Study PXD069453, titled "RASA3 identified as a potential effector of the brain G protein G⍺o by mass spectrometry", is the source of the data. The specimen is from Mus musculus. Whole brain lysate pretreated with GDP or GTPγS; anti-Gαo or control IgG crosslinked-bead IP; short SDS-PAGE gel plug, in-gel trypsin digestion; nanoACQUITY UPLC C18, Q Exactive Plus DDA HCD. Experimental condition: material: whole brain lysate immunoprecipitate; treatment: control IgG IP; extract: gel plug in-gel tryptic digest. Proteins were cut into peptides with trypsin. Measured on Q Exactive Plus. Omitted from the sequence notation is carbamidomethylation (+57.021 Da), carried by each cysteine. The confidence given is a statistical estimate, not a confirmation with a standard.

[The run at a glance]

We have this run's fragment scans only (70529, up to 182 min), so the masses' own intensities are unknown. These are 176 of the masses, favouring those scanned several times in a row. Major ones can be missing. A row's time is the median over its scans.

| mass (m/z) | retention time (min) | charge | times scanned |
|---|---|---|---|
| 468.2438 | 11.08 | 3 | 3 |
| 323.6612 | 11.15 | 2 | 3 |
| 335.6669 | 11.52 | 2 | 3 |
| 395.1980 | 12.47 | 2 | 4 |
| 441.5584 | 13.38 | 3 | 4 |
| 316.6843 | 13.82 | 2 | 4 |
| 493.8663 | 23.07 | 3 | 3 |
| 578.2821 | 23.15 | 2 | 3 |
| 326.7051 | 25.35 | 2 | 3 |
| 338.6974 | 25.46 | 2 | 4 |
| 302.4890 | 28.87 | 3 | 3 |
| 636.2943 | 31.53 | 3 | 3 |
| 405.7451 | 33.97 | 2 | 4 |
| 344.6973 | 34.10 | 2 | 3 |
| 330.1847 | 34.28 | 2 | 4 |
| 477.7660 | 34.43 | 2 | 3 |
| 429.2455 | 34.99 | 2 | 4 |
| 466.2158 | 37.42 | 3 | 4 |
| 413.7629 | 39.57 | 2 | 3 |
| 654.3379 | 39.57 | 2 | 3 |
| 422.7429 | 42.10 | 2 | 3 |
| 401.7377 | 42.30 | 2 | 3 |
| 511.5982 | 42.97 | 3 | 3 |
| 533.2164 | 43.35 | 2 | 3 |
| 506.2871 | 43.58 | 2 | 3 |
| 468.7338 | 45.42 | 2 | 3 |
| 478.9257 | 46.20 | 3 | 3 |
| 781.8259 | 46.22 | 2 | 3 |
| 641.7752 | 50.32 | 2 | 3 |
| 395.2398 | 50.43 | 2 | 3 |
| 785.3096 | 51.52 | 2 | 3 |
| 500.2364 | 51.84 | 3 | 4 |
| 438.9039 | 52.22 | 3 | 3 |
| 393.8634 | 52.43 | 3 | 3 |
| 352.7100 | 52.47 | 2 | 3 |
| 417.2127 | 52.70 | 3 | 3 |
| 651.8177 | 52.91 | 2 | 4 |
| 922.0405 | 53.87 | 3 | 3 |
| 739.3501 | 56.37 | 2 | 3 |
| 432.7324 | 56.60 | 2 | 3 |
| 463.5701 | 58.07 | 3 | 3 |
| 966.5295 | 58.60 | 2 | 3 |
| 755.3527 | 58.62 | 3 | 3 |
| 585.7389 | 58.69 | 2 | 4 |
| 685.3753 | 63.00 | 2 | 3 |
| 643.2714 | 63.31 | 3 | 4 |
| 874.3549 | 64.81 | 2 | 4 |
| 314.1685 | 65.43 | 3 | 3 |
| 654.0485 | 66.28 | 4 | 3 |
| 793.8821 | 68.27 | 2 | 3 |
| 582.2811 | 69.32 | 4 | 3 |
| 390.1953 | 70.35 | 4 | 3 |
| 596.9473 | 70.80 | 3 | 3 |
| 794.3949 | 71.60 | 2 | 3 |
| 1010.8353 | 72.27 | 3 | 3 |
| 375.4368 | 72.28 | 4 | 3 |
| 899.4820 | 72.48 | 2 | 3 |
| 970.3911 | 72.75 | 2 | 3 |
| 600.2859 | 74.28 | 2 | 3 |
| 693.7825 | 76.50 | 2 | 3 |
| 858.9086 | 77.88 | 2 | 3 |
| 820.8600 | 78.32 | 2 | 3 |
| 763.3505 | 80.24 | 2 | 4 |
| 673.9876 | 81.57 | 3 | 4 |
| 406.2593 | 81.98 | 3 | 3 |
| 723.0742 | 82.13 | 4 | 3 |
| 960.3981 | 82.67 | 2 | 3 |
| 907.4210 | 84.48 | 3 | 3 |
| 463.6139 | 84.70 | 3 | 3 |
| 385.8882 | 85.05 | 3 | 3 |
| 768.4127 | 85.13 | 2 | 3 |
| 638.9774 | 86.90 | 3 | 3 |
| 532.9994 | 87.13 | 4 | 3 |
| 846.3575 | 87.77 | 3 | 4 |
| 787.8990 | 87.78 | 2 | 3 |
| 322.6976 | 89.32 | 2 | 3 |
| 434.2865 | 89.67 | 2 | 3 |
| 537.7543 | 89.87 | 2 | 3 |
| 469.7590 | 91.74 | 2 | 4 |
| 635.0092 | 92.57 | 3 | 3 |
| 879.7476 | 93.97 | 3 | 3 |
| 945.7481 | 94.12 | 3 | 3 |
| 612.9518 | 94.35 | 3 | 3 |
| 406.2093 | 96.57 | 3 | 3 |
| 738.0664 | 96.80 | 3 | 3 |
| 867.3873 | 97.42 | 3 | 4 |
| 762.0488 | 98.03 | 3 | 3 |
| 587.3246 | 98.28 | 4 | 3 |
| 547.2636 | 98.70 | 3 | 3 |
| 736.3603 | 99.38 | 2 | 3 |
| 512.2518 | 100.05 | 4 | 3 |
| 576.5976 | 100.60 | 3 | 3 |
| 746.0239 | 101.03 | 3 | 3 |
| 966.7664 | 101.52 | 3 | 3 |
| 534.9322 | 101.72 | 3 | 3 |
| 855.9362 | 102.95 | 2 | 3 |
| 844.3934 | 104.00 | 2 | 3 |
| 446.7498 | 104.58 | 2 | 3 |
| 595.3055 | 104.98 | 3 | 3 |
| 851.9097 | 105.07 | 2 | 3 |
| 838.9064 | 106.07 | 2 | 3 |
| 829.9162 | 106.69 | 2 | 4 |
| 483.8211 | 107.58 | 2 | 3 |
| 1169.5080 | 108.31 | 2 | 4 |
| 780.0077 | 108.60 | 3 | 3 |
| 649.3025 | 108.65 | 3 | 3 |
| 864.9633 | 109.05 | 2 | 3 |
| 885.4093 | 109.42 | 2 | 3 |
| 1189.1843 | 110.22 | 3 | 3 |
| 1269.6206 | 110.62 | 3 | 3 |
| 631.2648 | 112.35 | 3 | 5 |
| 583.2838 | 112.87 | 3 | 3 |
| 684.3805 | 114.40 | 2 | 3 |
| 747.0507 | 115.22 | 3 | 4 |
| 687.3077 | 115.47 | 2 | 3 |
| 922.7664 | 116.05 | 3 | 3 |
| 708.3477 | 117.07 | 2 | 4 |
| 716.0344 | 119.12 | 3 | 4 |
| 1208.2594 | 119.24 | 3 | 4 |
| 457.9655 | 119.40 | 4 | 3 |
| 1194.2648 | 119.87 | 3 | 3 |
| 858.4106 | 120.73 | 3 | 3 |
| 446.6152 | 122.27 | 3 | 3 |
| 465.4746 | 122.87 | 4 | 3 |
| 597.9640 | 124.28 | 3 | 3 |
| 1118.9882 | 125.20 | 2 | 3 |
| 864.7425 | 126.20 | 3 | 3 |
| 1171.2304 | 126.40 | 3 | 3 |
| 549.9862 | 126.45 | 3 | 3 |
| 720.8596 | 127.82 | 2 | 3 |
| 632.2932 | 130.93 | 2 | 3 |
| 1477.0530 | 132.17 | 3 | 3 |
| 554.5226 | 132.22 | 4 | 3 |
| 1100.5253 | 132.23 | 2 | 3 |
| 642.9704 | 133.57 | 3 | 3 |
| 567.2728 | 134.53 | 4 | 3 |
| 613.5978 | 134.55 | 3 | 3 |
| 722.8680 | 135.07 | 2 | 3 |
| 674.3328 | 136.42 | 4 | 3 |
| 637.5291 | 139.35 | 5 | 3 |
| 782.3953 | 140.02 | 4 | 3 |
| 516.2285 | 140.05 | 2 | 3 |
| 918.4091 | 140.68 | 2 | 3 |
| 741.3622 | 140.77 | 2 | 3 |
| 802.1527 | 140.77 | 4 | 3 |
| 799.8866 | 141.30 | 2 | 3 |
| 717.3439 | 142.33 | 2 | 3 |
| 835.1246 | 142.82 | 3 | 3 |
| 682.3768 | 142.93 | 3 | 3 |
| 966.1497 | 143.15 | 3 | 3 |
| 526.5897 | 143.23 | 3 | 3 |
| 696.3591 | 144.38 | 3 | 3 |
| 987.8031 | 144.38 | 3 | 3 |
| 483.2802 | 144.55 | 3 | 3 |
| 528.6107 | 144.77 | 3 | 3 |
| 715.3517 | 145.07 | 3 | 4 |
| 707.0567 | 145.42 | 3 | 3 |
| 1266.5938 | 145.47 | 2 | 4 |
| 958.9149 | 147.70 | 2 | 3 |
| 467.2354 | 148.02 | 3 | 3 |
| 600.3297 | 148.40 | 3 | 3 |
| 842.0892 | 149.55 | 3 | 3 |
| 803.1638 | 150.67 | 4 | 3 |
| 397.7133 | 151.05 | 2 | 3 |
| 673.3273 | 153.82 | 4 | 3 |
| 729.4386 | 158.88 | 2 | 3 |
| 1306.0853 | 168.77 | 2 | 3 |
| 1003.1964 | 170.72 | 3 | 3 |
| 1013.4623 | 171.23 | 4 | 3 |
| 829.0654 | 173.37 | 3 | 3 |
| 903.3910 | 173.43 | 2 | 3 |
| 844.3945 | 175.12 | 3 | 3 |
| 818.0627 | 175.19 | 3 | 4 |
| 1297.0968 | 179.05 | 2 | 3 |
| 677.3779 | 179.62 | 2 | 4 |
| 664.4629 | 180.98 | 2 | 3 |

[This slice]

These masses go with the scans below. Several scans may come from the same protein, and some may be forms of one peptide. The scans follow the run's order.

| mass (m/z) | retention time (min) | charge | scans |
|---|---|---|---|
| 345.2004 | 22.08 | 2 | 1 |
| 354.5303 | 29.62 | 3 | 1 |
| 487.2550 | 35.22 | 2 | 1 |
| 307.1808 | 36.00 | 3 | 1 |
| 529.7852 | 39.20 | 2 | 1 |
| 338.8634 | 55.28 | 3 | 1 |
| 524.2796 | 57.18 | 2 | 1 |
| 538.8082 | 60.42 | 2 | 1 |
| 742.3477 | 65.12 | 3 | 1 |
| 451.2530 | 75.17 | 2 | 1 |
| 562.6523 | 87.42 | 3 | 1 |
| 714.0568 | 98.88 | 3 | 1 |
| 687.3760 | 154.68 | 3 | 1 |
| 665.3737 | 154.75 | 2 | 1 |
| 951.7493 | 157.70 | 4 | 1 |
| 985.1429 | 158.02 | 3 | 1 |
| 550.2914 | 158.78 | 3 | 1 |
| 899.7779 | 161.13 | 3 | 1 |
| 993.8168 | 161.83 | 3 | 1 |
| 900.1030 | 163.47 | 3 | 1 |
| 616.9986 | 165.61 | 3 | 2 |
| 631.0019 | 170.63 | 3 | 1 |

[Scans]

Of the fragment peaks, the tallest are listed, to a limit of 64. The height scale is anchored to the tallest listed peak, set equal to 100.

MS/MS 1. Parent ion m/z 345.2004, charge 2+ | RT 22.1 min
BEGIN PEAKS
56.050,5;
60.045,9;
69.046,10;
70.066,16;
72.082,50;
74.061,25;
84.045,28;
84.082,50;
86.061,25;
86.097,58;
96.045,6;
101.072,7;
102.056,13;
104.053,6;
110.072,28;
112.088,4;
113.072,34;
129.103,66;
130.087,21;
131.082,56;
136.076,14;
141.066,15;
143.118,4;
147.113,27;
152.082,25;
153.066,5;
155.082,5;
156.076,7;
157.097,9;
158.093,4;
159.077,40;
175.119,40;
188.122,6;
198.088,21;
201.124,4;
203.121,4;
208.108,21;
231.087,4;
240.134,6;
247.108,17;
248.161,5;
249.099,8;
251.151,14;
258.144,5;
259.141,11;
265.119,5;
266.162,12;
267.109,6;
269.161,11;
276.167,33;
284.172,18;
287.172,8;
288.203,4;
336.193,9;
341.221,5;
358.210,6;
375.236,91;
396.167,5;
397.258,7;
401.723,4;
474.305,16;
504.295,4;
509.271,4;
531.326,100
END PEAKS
Peak identities: 72.082 = imm. V; 74.061 = imm. T; 112.088 = imm. R-NH3; 129.103 = int. GV-CO; 131.082 = a2; 141.066 = b2-H2O; 157.097 = int. GV; 158.093 = y1-NH3; 159.077 = b2; 175.119 = y1; 198.088 = b3-H2O; 201.124 = int. VT; 240.134 = int. TGV-H2O; 258.144 = int. TGV; 259.141 = y2-NH3; 276.167 = y2; 336.193 = parent-H2O(2+); 358.210 = y3-NH3; 375.236 = y3; 474.305 = y4; 531.326 = y5
Best hit: GTGVVTR [very likely, 85%]
Source protein: Dynamin-1-like protein (Dnm1l, Q8K1M6)

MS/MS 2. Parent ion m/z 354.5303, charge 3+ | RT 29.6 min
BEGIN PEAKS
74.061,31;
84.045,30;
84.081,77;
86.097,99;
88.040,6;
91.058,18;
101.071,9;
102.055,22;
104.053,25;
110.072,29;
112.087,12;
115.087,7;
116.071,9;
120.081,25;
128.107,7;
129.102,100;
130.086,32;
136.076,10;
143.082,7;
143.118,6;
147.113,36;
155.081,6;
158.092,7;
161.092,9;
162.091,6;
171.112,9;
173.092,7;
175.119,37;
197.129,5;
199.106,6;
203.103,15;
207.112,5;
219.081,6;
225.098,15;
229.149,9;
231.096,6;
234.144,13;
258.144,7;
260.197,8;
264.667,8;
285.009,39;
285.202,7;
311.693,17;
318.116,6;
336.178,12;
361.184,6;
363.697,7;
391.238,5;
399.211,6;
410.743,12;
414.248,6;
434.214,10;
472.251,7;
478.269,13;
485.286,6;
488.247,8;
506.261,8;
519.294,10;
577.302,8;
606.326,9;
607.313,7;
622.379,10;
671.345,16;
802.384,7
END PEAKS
Peak identities: 74.061 = y1(2+); 84.045 = imm. E-H2O; 84.081 = imm. K-NH3; 86.097 = imm. L/I; 88.040 = imm. D; 102.055 = imm. E; 104.053 = imm. M; 112.087 = imm. R-NH3; 129.102 = y1-H2O; 130.086 = y1-NH3; 147.113 = y1; 234.144 = b4-H2O(2+); 260.197 = y2; 285.202 = b2; 336.178 = b6(2+); 391.238 = y3; 414.248 = b3; 485.286 = b4; 488.247 = y4-H2O; 506.261 = y4; 577.302 = y5; 671.345 = b6; 802.384 = b7
Best hit: RKEAADMLK [near certain, 99%]
Source protein: Dynamin-1-like protein (Dnm1l, Q8K1M6)

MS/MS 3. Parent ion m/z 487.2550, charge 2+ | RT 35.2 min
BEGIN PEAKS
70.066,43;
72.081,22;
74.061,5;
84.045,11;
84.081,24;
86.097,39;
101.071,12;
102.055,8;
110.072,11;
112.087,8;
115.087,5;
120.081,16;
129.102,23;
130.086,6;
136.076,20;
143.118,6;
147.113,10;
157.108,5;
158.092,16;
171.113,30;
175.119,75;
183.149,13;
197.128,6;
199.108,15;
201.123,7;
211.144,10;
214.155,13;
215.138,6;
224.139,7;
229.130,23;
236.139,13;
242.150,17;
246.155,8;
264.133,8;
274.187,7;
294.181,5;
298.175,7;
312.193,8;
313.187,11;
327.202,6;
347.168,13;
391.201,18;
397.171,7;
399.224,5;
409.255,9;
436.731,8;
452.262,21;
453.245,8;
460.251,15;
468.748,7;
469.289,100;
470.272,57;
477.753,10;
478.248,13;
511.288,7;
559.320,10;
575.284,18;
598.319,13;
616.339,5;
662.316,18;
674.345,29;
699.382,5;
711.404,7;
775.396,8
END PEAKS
Peak identities: 70.066 = imm. P; 74.061 = a1; 84.081 = imm. K-NH3; 86.097 = imm. L/I; 129.102 = y1-H2O; 130.086 = y1-NH3; 147.113 = y1; 171.113 = a2; 199.108 = b2; 294.181 = b3-H2O; 298.175 = int. PLS; 312.193 = b3; 327.202 = y3-CH4SO; 391.201 = y3; 399.224 = b4; 436.731 = y8(2+); 478.248 = parent-H2O(2+); 511.288 = y5-CH4SO; 575.284 = y5; 598.319 = y6-CH4SO; 662.316 = y6; 711.404 = y7-CH4SO; 775.396 = y7
Best hit: TPLSPSPM(+15.99)K [near certain, 99%]
Source protein: Cytospin-A (Specc1l, Q2KN98)

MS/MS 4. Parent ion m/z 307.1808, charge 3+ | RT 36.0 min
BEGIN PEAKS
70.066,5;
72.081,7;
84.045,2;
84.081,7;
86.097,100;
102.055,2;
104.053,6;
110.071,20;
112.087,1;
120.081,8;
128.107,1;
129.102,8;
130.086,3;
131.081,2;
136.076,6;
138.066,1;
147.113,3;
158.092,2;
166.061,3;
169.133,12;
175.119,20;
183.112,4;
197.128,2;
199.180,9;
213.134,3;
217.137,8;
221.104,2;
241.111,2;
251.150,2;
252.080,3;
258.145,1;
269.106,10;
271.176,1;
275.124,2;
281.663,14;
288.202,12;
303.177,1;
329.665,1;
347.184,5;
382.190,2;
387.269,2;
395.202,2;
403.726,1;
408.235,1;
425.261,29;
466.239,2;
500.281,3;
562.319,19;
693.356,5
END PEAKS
Peak identities: 86.097 = imm. L/I; 104.053 = imm. M; 110.071 = imm. H; 112.087 = imm. R-NH3; 158.092 = y1-NH3; 175.119 = y1; 199.180 = a2; 213.134 = y3(2+); 241.111 = int. MH-CO; 251.150 = int. HI; 269.106 = int. MH; 271.176 = y2-NH3; 275.124 = int. HH; 281.663 = y4(2+); 288.202 = y2; 347.184 = y5(2+); 382.190 = int. LMH; 403.726 = y6(2+); 408.235 = y3-NH3; 425.261 = y3; 562.319 = y4; 693.356 = y5
Best hit: LLMHHIR [near certain, 99%]
Source protein: Dynamin-1-like protein (Dnm1l, Q8K1M6)

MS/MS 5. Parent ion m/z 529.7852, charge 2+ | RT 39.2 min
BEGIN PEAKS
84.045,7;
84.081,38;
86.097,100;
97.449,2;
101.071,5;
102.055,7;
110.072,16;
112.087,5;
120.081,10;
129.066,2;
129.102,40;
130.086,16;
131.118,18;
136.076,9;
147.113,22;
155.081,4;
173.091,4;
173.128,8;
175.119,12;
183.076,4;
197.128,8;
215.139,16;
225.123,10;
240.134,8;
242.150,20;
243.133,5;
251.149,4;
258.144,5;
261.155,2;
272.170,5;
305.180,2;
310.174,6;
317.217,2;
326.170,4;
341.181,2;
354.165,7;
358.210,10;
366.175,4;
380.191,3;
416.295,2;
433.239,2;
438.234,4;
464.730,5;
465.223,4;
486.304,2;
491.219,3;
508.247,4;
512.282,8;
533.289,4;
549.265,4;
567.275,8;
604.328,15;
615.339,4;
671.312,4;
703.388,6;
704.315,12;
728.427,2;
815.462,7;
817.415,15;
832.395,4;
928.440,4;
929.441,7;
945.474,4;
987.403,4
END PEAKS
Peak identities: 84.045 = imm. E-H2O; 84.081 = imm. K-NH3; 86.097 = imm. L/I; 101.071 = imm. Q; 102.055 = imm. E; 110.072 = imm. H; 129.102 = y1-H2O; 130.086 = y1-NH3; 136.076 = imm. Y; 147.113 = y1; 225.123 = b2-NH3; 242.150 = b2; 251.149 = int. LH; 310.174 = y2; 380.191 = int. LHE; 438.234 = y3; 464.730 = y7-NH3(2+); 508.247 = int. QLHE; 549.265 = y4-H2O; 567.275 = y4; 817.415 = y6; 928.440 = y7-NH3; 945.474 = y7
Best hit: LQLHEQYK [near certain, 99%]
Source protein: Protein FAN (Nsmaf, O35242)

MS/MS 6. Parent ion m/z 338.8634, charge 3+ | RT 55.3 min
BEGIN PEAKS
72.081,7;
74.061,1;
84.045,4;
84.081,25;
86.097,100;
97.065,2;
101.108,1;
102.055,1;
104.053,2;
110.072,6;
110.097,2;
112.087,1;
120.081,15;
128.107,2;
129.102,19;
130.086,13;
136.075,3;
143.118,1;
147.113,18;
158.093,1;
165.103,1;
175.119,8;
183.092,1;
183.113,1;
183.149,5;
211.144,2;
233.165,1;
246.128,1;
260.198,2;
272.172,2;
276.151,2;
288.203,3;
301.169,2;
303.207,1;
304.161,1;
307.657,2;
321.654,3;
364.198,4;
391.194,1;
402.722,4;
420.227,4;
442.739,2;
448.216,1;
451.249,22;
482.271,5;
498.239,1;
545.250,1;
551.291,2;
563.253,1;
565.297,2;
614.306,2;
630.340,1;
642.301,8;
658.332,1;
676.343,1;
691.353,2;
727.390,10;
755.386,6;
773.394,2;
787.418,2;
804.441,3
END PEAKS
Peak identities: 74.061 = y1(2+); 84.081 = imm. K-NH3; 86.097 = imm. L/I; 101.108 = imm. K; 112.087 = imm. R-NH3; 129.102 = y1-H2O; 130.086 = y1-NH3; 147.113 = y1; 183.149 = a2; 211.144 = b2; 260.198 = y2; 301.169 = y7(3+); 402.722 = y6(2+); 420.227 = y3; 442.739 = y7-NH3(2+); 451.249 = y7(2+); 482.271 = int. PLRD; 545.250 = int. LRDC; 642.301 = int. PLRDC; 691.353 = y5; 727.390 = a6; 755.386 = b6; 787.418 = y6-NH3; 804.441 = y6
Best hit: IPLRDCLK [near certain, 99%]
Source protein: Protein FAN (Nsmaf, O35242)

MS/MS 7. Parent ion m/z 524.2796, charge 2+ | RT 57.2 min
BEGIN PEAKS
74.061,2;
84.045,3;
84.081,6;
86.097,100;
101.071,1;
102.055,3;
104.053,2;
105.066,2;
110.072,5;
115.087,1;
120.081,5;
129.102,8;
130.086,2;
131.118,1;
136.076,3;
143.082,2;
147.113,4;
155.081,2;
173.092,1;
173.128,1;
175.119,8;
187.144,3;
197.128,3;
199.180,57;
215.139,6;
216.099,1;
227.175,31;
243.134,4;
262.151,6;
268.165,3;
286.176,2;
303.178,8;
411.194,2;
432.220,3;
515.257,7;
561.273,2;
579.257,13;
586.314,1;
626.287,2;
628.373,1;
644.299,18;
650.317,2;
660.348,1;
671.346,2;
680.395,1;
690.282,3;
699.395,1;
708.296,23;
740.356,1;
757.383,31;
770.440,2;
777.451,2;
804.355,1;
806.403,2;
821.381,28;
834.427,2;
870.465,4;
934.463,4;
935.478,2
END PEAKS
Peak identities: 84.045 = imm. E-H2O; 86.097 = imm. L/I; 101.071 = imm. Q; 102.055 = imm. E; 104.053 = imm. M; 175.119 = y1; 199.180 = a2; 215.139 = int. IE-CO; 227.175 = b2; 243.134 = int. IE; 303.178 = y2; 411.194 = y6(2+); 432.220 = y3; 515.257 = y4-CH4SO; 579.257 = y4; 644.299 = y5-CH4SO; 690.282 = y5-H2O; 708.296 = y5; 757.383 = y6-CH4SO; 804.355 = y6-NH3; 821.381 = y6; 870.465 = y7-CH4SO; 934.463 = y7
Best hit: LLIEM(+15.99)EQR [near certain, 99%]
Source protein: Creatine kinase B-type (Ckb, Q04447)

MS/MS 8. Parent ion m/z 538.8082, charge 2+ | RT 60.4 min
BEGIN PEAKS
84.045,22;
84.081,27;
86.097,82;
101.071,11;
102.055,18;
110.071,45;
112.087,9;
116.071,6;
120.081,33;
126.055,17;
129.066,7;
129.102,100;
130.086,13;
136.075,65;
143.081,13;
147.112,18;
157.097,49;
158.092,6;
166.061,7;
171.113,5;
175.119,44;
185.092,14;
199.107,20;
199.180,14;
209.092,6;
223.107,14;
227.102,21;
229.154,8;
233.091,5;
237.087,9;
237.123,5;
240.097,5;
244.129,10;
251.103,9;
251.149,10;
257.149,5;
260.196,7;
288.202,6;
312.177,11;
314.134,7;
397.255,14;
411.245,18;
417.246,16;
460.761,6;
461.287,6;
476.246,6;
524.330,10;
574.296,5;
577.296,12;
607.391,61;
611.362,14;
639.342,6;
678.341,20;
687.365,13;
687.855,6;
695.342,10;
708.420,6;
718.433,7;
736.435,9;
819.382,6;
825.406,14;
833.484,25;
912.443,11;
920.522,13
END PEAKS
Peak identities: 84.045 = imm. E-H2O; 84.081 = imm. K-NH3; 86.097 = imm. L/I; 102.055 = imm. E; 110.071 = imm. H; 129.102 = a2; 130.086 = y1-NH3; 147.112 = y1; 157.097 = b2; 185.092 = int. SP; 199.107 = int. PE-CO; 209.092 = int. PE-H2O; 227.102 = int. PE; 244.129 = b3; 251.149 = int. IH; 260.196 = y2; 314.134 = int. SPE; 397.255 = y3; 417.246 = y7(2+); 460.761 = y8(2+); 461.287 = int. PIHL; 574.296 = int. PEPIH; 607.391 = y5; 736.435 = y6; 833.484 = y7; 920.522 = y8
Best hit: GVSPEPIHLK [near certain, 99%]
Source protein: Dynamin-1-like protein (Dnm1l, Q8K1M6)

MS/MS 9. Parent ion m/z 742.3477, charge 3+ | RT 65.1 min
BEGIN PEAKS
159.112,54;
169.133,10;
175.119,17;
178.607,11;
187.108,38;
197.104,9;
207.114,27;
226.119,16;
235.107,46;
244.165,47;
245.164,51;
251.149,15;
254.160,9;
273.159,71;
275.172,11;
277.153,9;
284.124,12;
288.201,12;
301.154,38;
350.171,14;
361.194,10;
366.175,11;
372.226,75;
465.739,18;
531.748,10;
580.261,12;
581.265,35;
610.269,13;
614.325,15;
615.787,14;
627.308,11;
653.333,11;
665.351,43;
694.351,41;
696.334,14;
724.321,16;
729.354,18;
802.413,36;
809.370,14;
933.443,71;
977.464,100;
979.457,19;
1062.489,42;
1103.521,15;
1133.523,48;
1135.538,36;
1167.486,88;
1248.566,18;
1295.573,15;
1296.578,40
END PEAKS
Peak identities: 175.119 = y1; 254.160 = b2; 284.124 = int. PAD; 465.739 = b7(2+); 580.261 = b9-H2O(2+); 581.265 = y5; 615.787 = b10-H2O(2+); 665.351 = b5; 694.351 = y6; 802.413 = b6; 809.370 = y7; 977.464 = y9; 1135.538 = y11; 1248.566 = b10; 1295.573 = y12
Best hit: RPWPQHQCSAPADLGYEGR [near certain, 99%]
Source protein: Protein phosphatase 1E (Ppm1e, Q80TL0)

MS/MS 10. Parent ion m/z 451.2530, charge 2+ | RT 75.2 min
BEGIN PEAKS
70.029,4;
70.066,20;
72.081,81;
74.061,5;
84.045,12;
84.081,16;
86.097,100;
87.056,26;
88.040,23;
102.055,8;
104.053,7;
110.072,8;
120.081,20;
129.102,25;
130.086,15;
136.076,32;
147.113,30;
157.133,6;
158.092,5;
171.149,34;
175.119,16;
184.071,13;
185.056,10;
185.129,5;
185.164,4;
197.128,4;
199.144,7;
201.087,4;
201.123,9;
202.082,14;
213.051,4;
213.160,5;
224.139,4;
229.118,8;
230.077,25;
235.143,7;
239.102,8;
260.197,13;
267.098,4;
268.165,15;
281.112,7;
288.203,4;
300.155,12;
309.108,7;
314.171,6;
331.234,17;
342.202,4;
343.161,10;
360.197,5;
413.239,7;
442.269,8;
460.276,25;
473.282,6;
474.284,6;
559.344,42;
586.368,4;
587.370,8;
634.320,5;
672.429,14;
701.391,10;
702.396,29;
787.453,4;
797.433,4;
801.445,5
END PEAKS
Peak identities: 72.081 = imm. V; 84.045 = imm. E-H2O; 84.081 = imm. K-NH3; 86.097 = imm. L/I; 87.056 = a1; 88.040 = imm. D; 102.055 = imm. E; 129.102 = y1-H2O; 130.086 = y1-NH3; 147.113 = y1; 157.133 = int. AL-CO; 185.129 = int. AL; 185.164 = int. LV-CO; 201.087 = int. EA; 201.123 = int. DL-CO; 202.082 = a2; 213.051 = b2-NH3; 213.160 = int. LV; 229.118 = int. DL; 230.077 = b2; 260.197 = y2; 300.155 = int. VEA; 314.171 = int. EAL; 331.234 = y3; 342.202 = int. LVE; 343.161 = b3; 413.239 = int. LVEA; 442.269 = y4-H2O; 460.276 = y4; 559.344 = y5; 672.429 = y6; 787.453 = y7
Best hit: NDLVEALK [near certain, 99%]
Source protein: Isoform 2 of F-actin-capping protein subunit beta (Capzb, P47757-2) (or a close relative)

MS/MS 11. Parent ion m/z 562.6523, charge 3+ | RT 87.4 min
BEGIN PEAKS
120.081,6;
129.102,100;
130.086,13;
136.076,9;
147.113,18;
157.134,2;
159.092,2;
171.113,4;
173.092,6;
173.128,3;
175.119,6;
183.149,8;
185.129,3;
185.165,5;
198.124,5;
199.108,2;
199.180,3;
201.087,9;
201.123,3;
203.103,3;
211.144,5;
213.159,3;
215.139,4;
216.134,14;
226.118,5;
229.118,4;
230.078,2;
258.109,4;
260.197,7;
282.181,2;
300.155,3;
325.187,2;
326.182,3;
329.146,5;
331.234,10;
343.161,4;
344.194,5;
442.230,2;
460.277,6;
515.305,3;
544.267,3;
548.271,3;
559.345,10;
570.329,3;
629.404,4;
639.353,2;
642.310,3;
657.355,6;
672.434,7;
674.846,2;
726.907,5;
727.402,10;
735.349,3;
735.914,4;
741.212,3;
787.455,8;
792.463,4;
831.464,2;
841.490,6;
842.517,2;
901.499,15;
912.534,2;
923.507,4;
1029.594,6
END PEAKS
Against scan 10, the neutral mass is about 784.44 Da heavier. Recurring here: that scan's y1, y2, y3, y4, y5, y6 and y7.
Peak identities: 129.102 = y1-H2O; 130.086 = y1-NH3; 147.113 = y1; 198.124 = b2-H2O; 199.108 = b2-NH3; 216.134 = b2; 260.197 = y2; 300.155 = int. VEA; 326.182 = b3-H2O; 329.146 = int. QEA; 331.234 = y3; 343.161 = int. NDL; 344.194 = b3; 442.230 = int. QEAL; 460.277 = y4; 515.305 = y9(2+); 544.267 = b5; 559.345 = y5; 639.353 = b6-H2O; 657.355 = b6; 672.434 = y6; 726.907 = y13-H2O(2+); 727.402 = y13-NH3(2+); 735.914 = y13(2+); 787.455 = y7; 901.499 = y8; 1029.594 = y9
Best hit: SKQEALKNDLVEALK [near certain, 99%]
Source protein: Isoform 2 of F-actin-capping protein subunit beta (Capzb, P47757-2) (or a close relative)

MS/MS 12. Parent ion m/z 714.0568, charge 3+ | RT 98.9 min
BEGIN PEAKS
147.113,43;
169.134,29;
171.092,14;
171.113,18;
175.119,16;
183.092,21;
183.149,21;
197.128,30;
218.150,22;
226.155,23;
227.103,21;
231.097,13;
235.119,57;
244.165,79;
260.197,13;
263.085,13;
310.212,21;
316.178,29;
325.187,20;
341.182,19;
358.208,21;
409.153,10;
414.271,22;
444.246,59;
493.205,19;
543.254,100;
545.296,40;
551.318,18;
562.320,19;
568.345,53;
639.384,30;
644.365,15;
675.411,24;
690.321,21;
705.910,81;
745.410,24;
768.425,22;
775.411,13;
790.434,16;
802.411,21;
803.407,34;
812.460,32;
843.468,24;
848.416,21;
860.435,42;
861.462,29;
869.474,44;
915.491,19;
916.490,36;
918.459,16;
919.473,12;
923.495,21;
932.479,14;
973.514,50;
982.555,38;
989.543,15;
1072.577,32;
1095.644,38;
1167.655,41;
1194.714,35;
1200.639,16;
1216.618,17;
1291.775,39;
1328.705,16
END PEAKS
Peak identities: 147.113 = y1; 260.197 = y2; 543.254 = int. EREQ; 545.296 = y5-NH3; 562.320 = y5; 675.411 = y6; 690.321 = b5; 775.411 = a6; 803.407 = b6; 812.460 = y7; 916.490 = b7; 923.495 = y8-NH3; 932.479 = b16-NH3(2+); 973.514 = b8; 1072.577 = b9; 1167.655 = y10; 1200.639 = b10; 1328.705 = b11
Best hit: FEREQLLGVQQHLSNTLK [near certain, 99%]
Source protein: Cytospin-A (Specc1l, Q2KN98)

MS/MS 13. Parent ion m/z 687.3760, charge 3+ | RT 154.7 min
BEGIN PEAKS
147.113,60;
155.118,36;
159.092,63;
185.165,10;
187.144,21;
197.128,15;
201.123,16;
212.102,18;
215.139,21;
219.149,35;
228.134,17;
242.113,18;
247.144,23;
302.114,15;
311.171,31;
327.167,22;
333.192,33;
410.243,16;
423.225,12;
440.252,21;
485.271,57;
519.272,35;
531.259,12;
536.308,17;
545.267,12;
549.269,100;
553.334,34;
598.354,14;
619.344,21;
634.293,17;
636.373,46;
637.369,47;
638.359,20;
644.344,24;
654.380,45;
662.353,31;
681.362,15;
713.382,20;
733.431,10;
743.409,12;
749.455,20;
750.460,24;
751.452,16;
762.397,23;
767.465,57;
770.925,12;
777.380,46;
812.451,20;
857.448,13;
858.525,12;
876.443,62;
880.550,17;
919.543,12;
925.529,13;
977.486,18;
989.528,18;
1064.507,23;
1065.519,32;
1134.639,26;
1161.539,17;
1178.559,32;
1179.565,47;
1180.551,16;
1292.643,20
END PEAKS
Peak identities: 147.113 = y1; 219.149 = a2; 247.144 = b2; 302.114 = int. PGM(+15.99); 311.171 = int. PNV; 485.271 = y5-CH4SO; 531.259 = y5-H2O; 545.267 = b5; 549.269 = y5; 598.354 = y6-CH4SO; 637.369 = int. PNVVNL; 644.344 = b6; 662.353 = y6; 713.382 = y7-CH4SO; 743.409 = b7; 777.380 = y7; 812.451 = y8-CH4SO; 857.448 = b8; 876.443 = y8; 925.529 = y9-CH4SO; 989.528 = y9
Best hit: VFSPNVVNLTLVDLPGM(+15.99)TK [near certain, 99%]
Source protein: Dynamin-1-like protein (Dnm1l, Q8K1M6)

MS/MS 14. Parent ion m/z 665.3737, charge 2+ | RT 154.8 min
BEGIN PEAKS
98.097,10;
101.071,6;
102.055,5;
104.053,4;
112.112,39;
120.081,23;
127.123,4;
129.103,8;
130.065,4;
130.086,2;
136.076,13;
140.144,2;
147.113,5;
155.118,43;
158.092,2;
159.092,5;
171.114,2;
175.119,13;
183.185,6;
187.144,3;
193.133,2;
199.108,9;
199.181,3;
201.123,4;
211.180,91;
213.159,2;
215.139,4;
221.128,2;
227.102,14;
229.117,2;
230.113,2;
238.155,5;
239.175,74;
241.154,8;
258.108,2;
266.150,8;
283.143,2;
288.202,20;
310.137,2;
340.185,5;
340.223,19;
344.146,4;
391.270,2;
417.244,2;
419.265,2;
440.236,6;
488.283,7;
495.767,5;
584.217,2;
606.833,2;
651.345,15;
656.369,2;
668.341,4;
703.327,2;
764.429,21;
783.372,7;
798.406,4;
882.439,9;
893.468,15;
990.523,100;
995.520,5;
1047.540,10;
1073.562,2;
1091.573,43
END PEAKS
Peak identities: 98.097 = a1; 102.055 = imm. E; 136.076 = imm. Y; 158.092 = y1-NH3; 171.114 = int. TP-CO; 175.119 = y1; 187.144 = int. LT-CO; 199.108 = int. TP; 211.180 = a2; 215.139 = int. LT; 227.102 = int. PE; 239.175 = b2; 288.202 = y2; 340.185 = int. PEL; 340.223 = b3; 417.244 = y3; 419.265 = b4-H2O; 488.283 = y4; 495.767 = y8(2+); 651.345 = y5; 656.369 = parent-H2O(2+); 703.327 = int. PELYAE; 764.429 = y6; 893.468 = y7; 990.523 = y8; 1073.562 = y9-H2O; 1091.573 = y9
Best hit: (+26.02)-VLTPELYAELR [likely, 75%]
Source protein: Creatine kinase B-type (Ckb, Q04447), if the peptide is right

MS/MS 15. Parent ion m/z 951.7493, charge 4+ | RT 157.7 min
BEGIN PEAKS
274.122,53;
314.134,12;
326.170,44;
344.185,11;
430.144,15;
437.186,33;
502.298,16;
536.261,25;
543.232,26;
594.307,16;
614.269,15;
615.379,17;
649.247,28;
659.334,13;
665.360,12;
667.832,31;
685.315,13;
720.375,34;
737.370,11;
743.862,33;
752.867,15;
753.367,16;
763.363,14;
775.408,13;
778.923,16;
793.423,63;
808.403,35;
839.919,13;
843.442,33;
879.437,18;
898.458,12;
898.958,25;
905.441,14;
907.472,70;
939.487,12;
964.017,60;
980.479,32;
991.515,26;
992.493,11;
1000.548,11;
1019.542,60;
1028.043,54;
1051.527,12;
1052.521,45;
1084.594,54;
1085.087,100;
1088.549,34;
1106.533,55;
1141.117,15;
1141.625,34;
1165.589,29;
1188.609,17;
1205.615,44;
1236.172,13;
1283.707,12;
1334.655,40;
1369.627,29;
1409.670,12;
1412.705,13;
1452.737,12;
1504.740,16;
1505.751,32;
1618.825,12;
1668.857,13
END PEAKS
Peak identities: 314.134 = int. PTD; 326.170 = b3-H2O; 344.185 = b3; 502.298 = y4; 594.307 = b11-H2O(2+); 615.379 = y5; 665.360 = b6; 667.832 = b12(2+); 752.867 = b14-H2O(2+); 753.367 = b14-NH3(2+); 775.408 = b7-H2O; 778.923 = y13(2+); 793.423 = b7; 843.442 = y14(2+); 898.458 = y15-H2O(2+); 898.958 = y15-NH3(2+); 907.472 = y15(2+); 964.017 = y16(2+); 991.515 = b9; 1019.542 = y17-NH3(2+); 1028.043 = y17(2+); 1084.594 = y18(2+); 1085.087 = y18(2+) M+1; 1106.533 = b10; 1141.117 = y19(2+); 1141.625 = y19(2+) M+1; 1205.615 = b11; 1334.655 = b12; 1504.740 = b14-H2O; 1505.751 = b14-H2O M+1; 1668.857 = y14-NH3
Best hit: ETIIAHQPTDVESTLLQLQEQNTAIREELNQLK isolated at M+1 [very likely, 85%]
Source protein: Cytospin-A (Specc1l, Q2KN98)

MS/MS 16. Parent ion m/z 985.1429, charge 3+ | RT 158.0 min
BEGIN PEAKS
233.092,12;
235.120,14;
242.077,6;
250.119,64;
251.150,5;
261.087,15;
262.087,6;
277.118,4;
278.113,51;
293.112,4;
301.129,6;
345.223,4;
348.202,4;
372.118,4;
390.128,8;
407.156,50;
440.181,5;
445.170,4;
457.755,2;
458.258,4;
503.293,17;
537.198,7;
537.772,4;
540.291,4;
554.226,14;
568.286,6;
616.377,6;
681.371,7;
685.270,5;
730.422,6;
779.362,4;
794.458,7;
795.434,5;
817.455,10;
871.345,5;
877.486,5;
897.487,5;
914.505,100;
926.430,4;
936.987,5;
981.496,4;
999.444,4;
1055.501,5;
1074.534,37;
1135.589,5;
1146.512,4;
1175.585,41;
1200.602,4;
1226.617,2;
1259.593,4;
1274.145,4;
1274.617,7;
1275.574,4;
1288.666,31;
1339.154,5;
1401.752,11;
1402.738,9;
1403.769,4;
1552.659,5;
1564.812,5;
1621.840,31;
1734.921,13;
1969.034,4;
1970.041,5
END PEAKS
Peak identities: 235.120 = int. PH; 250.119 = a2; 251.150 = int. HL; 261.087 = b2-NH3; 262.087 = int. TC; 277.118 = int. EF; 278.113 = b2; 293.112 = int. YE; 301.129 = int. WN; 345.223 = y3; 348.202 = int. PHL; 390.128 = b3-NH3; 407.156 = b3; 440.181 = int. YEF; 457.755 = y9(2+); 503.293 = y5; 537.198 = b4-NH3; 537.772 = y10(2+); 554.226 = b4; 568.286 = int. PHLGY; 616.377 = y6; 681.371 = int. PHLGYI; 685.270 = b5; 730.422 = y7; 817.455 = y8; 871.345 = b6; 897.487 = y9-NH3; 914.505 = y9; 1074.534 = y10; 1175.585 = y11; 1200.602 = y21(2+); 1274.145 = y22(2+); 1288.666 = y12; 1401.752 = y13; 1552.659 = b12; 1564.812 = y14; 1621.840 = y15; 1734.921 = y16; 1969.034 = y18; 1970.041 = y18 M+1
Best hit: NYEFMWNPHLGYILTCPSNLGTGLR [near certain, 99%]
Source protein: Creatine kinase B-type (Ckb, Q04447)

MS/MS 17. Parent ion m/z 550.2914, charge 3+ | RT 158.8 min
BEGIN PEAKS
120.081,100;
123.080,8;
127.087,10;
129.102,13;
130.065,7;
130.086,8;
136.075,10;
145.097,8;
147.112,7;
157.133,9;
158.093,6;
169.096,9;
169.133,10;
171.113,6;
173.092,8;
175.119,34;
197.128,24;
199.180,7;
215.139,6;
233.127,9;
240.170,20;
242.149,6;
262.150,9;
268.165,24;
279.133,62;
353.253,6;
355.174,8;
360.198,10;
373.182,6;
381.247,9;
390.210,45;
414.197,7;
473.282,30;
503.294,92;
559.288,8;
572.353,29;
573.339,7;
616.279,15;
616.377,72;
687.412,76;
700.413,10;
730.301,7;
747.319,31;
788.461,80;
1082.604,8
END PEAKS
Peak identities: 145.097 = int. TA-CO; 158.093 = y1-NH3; 171.113 = b2; 173.092 = int. TA; 175.119 = y1; 197.128 = int. IT-H2O; 215.139 = int. IT; 242.149 = int. LQ; 262.150 = y2; 373.182 = y3-NH3; 390.210 = y3; 414.197 = b4; 503.294 = y4; 616.279 = b6; 616.377 = y5; 687.412 = y6; 730.301 = b7-NH3; 747.319 = b7; 788.461 = y7
Best hit: LGDQMAMITAILQSR isolated at M+1 [near certain, 99%]
Source protein: Protein FAN (Nsmaf, O35242)

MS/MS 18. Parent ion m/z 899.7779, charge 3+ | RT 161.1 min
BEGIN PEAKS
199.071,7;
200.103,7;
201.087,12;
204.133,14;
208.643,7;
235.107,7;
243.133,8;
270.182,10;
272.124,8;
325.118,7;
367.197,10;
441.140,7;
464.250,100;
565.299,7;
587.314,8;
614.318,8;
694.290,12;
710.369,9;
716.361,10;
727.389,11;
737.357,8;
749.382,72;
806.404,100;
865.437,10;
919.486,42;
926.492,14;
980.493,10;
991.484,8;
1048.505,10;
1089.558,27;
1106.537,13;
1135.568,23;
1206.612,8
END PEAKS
Peak identities: 200.103 = int. AQ; 201.087 = int. AE; 204.133 = y2; 243.133 = int. EL; 272.124 = int. AEA; 367.197 = y3; 464.250 = y4; 565.299 = y5; 614.318 = b6; 710.369 = b7-NH3; 727.389 = b7; 749.382 = y7; 806.404 = y8; 919.486 = y9; 926.492 = b9; 1089.558 = b10; 1135.568 = y11; 1206.612 = y12
Best hit: VTNGELLAQYMAEAASELGPSTPYGK [near certain, 99%]
Source protein: Endophilin-B2 (Sh3glb2, Q8R3V5)

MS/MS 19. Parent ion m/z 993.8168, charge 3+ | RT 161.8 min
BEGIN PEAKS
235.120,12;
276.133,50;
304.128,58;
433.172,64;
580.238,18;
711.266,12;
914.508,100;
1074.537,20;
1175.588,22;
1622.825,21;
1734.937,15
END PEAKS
Peak identities: 235.120 = int. PH; 276.133 = a2; 304.128 = b2; 433.172 = b3; 580.238 = b4; 914.508 = y9; 1074.537 = y10; 1175.588 = y11; 1734.937 = y16
Best hit: (+26.02)-NYEFMWNPHLGYILTCPSNLGTGLR [toss-up, 40%]
Source protein: Creatine kinase B-type (Ckb, Q04447), if the peptide is right

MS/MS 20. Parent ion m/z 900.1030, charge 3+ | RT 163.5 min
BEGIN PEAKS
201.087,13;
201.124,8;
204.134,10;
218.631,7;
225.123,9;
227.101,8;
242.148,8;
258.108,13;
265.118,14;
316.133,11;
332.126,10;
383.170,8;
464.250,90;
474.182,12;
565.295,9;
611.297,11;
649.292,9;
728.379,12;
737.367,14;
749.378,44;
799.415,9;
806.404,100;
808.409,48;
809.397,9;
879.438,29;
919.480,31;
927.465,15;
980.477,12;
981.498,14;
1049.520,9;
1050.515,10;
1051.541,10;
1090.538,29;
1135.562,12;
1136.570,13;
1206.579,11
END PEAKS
Relative to scan 18, the neutral mass is about 0.98 Da heavier. Shared peaks include scan 18's y2, y4, y5, y7, y8, y9 and y11. Moved by the same mass: scan 18's b7 to 728.379, b9 to 927.465, b10 to 1090.538.
Peak identities: 201.087 = int. AE; 201.124 = b2; 204.134 = y2; 332.126 = int. MAE; 464.250 = y4; 565.295 = y5; 728.379 = b7; 749.378 = y7; 799.415 = b8; 806.404 = y8; 919.480 = y9; 927.465 = b9; 1090.538 = b10; 1135.562 = y11; 1136.570 = y11 M+1; 1206.579 = y12
Best hit: VTN(+0.98)GELLAQYMAEAASELGPSTPYGK [very likely, 90%]
Source protein: Endophilin-B2 (Sh3glb2, Q8R3V5)

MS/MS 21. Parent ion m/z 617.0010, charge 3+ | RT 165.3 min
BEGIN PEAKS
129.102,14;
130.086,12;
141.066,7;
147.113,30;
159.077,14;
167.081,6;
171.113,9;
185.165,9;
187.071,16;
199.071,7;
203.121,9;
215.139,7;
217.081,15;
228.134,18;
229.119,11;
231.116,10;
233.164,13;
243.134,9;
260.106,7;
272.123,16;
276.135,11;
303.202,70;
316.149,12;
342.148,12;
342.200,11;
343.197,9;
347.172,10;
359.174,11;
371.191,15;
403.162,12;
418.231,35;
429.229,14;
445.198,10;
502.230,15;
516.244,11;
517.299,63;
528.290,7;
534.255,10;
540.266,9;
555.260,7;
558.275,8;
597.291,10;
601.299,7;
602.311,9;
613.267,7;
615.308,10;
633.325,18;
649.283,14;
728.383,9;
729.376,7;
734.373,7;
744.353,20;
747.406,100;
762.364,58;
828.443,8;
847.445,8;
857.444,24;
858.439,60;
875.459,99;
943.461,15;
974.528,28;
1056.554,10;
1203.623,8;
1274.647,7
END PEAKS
Peak identities: 129.102 = y1-H2O; 130.086 = y1-NH3; 147.113 = y1; 171.113 = b2; 199.071 = int. SE-H2O; 203.121 = int. MV-CO; 215.139 = int. EL-CO; 217.081 = int. SE; 228.134 = int. VQ; 229.119 = int. EV; 231.116 = int. MV; 243.134 = int. EL; 260.106 = int. QM; 272.123 = int. VDG; 303.202 = y3; 316.149 = int. SEV; 342.200 = int. VEL; 359.174 = int. VQM; 371.191 = int. VVDG; 418.231 = y4; 429.229 = y8-H2O(2+); 516.244 = b5-H2O; 517.299 = y5; 534.255 = b5; 615.308 = b6-H2O; 633.325 = b6; 734.373 = a7; 744.353 = b7-H2O; 747.406 = y7; 762.364 = b7; 857.444 = b8-H2O; 858.439 = y8-NH3; 875.459 = b8; 974.528 = b9
Best hit: LGFSEVELVQMVVDGVK [very likely, 90%]
Source protein: Creatine kinase B-type (Ckb, Q04447)

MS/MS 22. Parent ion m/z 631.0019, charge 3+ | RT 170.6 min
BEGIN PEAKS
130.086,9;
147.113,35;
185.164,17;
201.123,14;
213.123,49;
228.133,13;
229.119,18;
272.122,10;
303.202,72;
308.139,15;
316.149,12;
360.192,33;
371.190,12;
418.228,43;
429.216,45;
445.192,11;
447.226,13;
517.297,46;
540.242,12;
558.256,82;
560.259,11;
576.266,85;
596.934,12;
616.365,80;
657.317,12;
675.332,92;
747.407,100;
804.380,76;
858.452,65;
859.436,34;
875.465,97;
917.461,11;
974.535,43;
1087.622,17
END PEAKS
Against scan 21, this peptide measures about 42.00 Da heavier. Shared peaks include scan 21's y1, y3, y4, y5 and y7. Shifted by that mass: scan 21's b5 to 576.266, b6 to 675.332, b7 to 804.380, b8 to 917.461.
Peak identities: 130.086 = y1-NH3; 147.113 = y1; 201.123 = int. EV-CO; 213.123 = b2; 228.133 = int. VQ; 229.119 = int. EV; 272.122 = int. VDG; 303.202 = y3; 316.149 = int. SEV; 360.192 = b3; 371.190 = int. VVDG; 418.228 = y4; 429.216 = b4-H2O; 445.192 = int. SEVE; 447.226 = b4; 517.297 = y5; 558.256 = b5-H2O; 576.266 = b5; 616.365 = y6; 675.332 = b6; 747.407 = y7; 804.380 = b7; 875.465 = y8; 917.461 = b8; 974.535 = y9; 1087.622 = y10
Best hit: (+42.01)-LGFSEVELVQMVVDGVK [very likely, 90%]
Source protein: Creatine kinase B-type (Ckb, Q04447)

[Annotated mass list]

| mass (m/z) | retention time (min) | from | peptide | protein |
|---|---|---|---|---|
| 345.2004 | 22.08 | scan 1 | GTGVVTR | Dnm1l |
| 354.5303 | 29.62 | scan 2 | RKEAADMLK | Dnm1l |
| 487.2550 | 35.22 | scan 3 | TPLSPSPM(+15.99)K | Specc1l |
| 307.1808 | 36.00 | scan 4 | LLMHHIR | Dnm1l |
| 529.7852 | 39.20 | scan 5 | LQLHEQYK | Nsmaf |
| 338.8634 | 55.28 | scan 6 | IPLRDCLK | Nsmaf |
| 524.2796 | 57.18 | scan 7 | LLIEM(+15.99)EQR | Ckb |
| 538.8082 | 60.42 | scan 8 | GVSPEPIHLK | Dnm1l |
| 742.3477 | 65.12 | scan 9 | RPWPQHQCSAPADLGYEGR | Ppm1e |
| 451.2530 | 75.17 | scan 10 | NDLVEALK | Capzb (or a close relative) |
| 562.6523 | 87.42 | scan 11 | SKQEALKNDLVEALK | Capzb (or a close relative) |
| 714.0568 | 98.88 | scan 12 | FEREQLLGVQQHLSNTLK | Specc1l |
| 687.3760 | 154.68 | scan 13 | VFSPNVVNLTLVDLPGM(+15.99)TK | Dnm1l |
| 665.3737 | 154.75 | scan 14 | (+26.02)-VLTPELYAELR (uncertain) | Ckb, if the peptide is right |
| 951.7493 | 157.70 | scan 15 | ETIIAHQPTDVESTLLQLQEQNTAIREELNQLK isolated at M+1 | Specc1l |
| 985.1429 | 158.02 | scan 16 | NYEFMWNPHLGYILTCPSNLGTGLR | Ckb |
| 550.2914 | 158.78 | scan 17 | LGDQMAMITAILQSR isolated at M+1 | Nsmaf |
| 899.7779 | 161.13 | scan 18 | VTNGELLAQYMAEAASELGPSTPYGK | Sh3glb2 |
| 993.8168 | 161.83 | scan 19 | (+26.02)-NYEFMWNPHLGYILTCPSNLGTGLR (only a guess) | Ckb, if the peptide is right |
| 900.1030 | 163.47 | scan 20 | VTN(+0.98)GELLAQYMAEAASELGPSTPYGK | Sh3glb2 |
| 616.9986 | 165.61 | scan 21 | LGFSEVELVQMVVDGVK | Ckb |
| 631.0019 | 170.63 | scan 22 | (+42.01)-LGFSEVELVQMVVDGVK | Ckb |

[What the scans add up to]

- Scans 1, 2, 4, 8 and 13: 5 peptides of Dynamin-1-like protein (Dnm1l, Q8K1M6). These scans cover residues 54-60, 124-152, 292-298 and 710-718 of its 736 residues.
- Scans 3, 12 and 15: 3 peptides of Cytospin-A (Specc1l, Q2KN98). These scans cover residues 230-262, 505-522 and 866-874 of its 1118 residues.
- Scans 5, 6 and 17: 3 peptides of Protein FAN (Nsmaf, O35242). These scans cover residues 77-84, 162-176 and 623-630 of its 920 residues.
- Scans 7, 16, 21 and 22: 3 peptides of Creatine kinase B-type (Ckb, Q04447). These scans cover residues 268-292 and 342-366 of its 381 residues. Scans 14 and 19 may belong here too.
- Scans 10 and 11: 2 peptides of Isoform 2 of F-actin-capping protein subunit beta (Capzb, P47757-2). These scans cover residues 253-267 of its 272 residues. Each could also come from a close relative.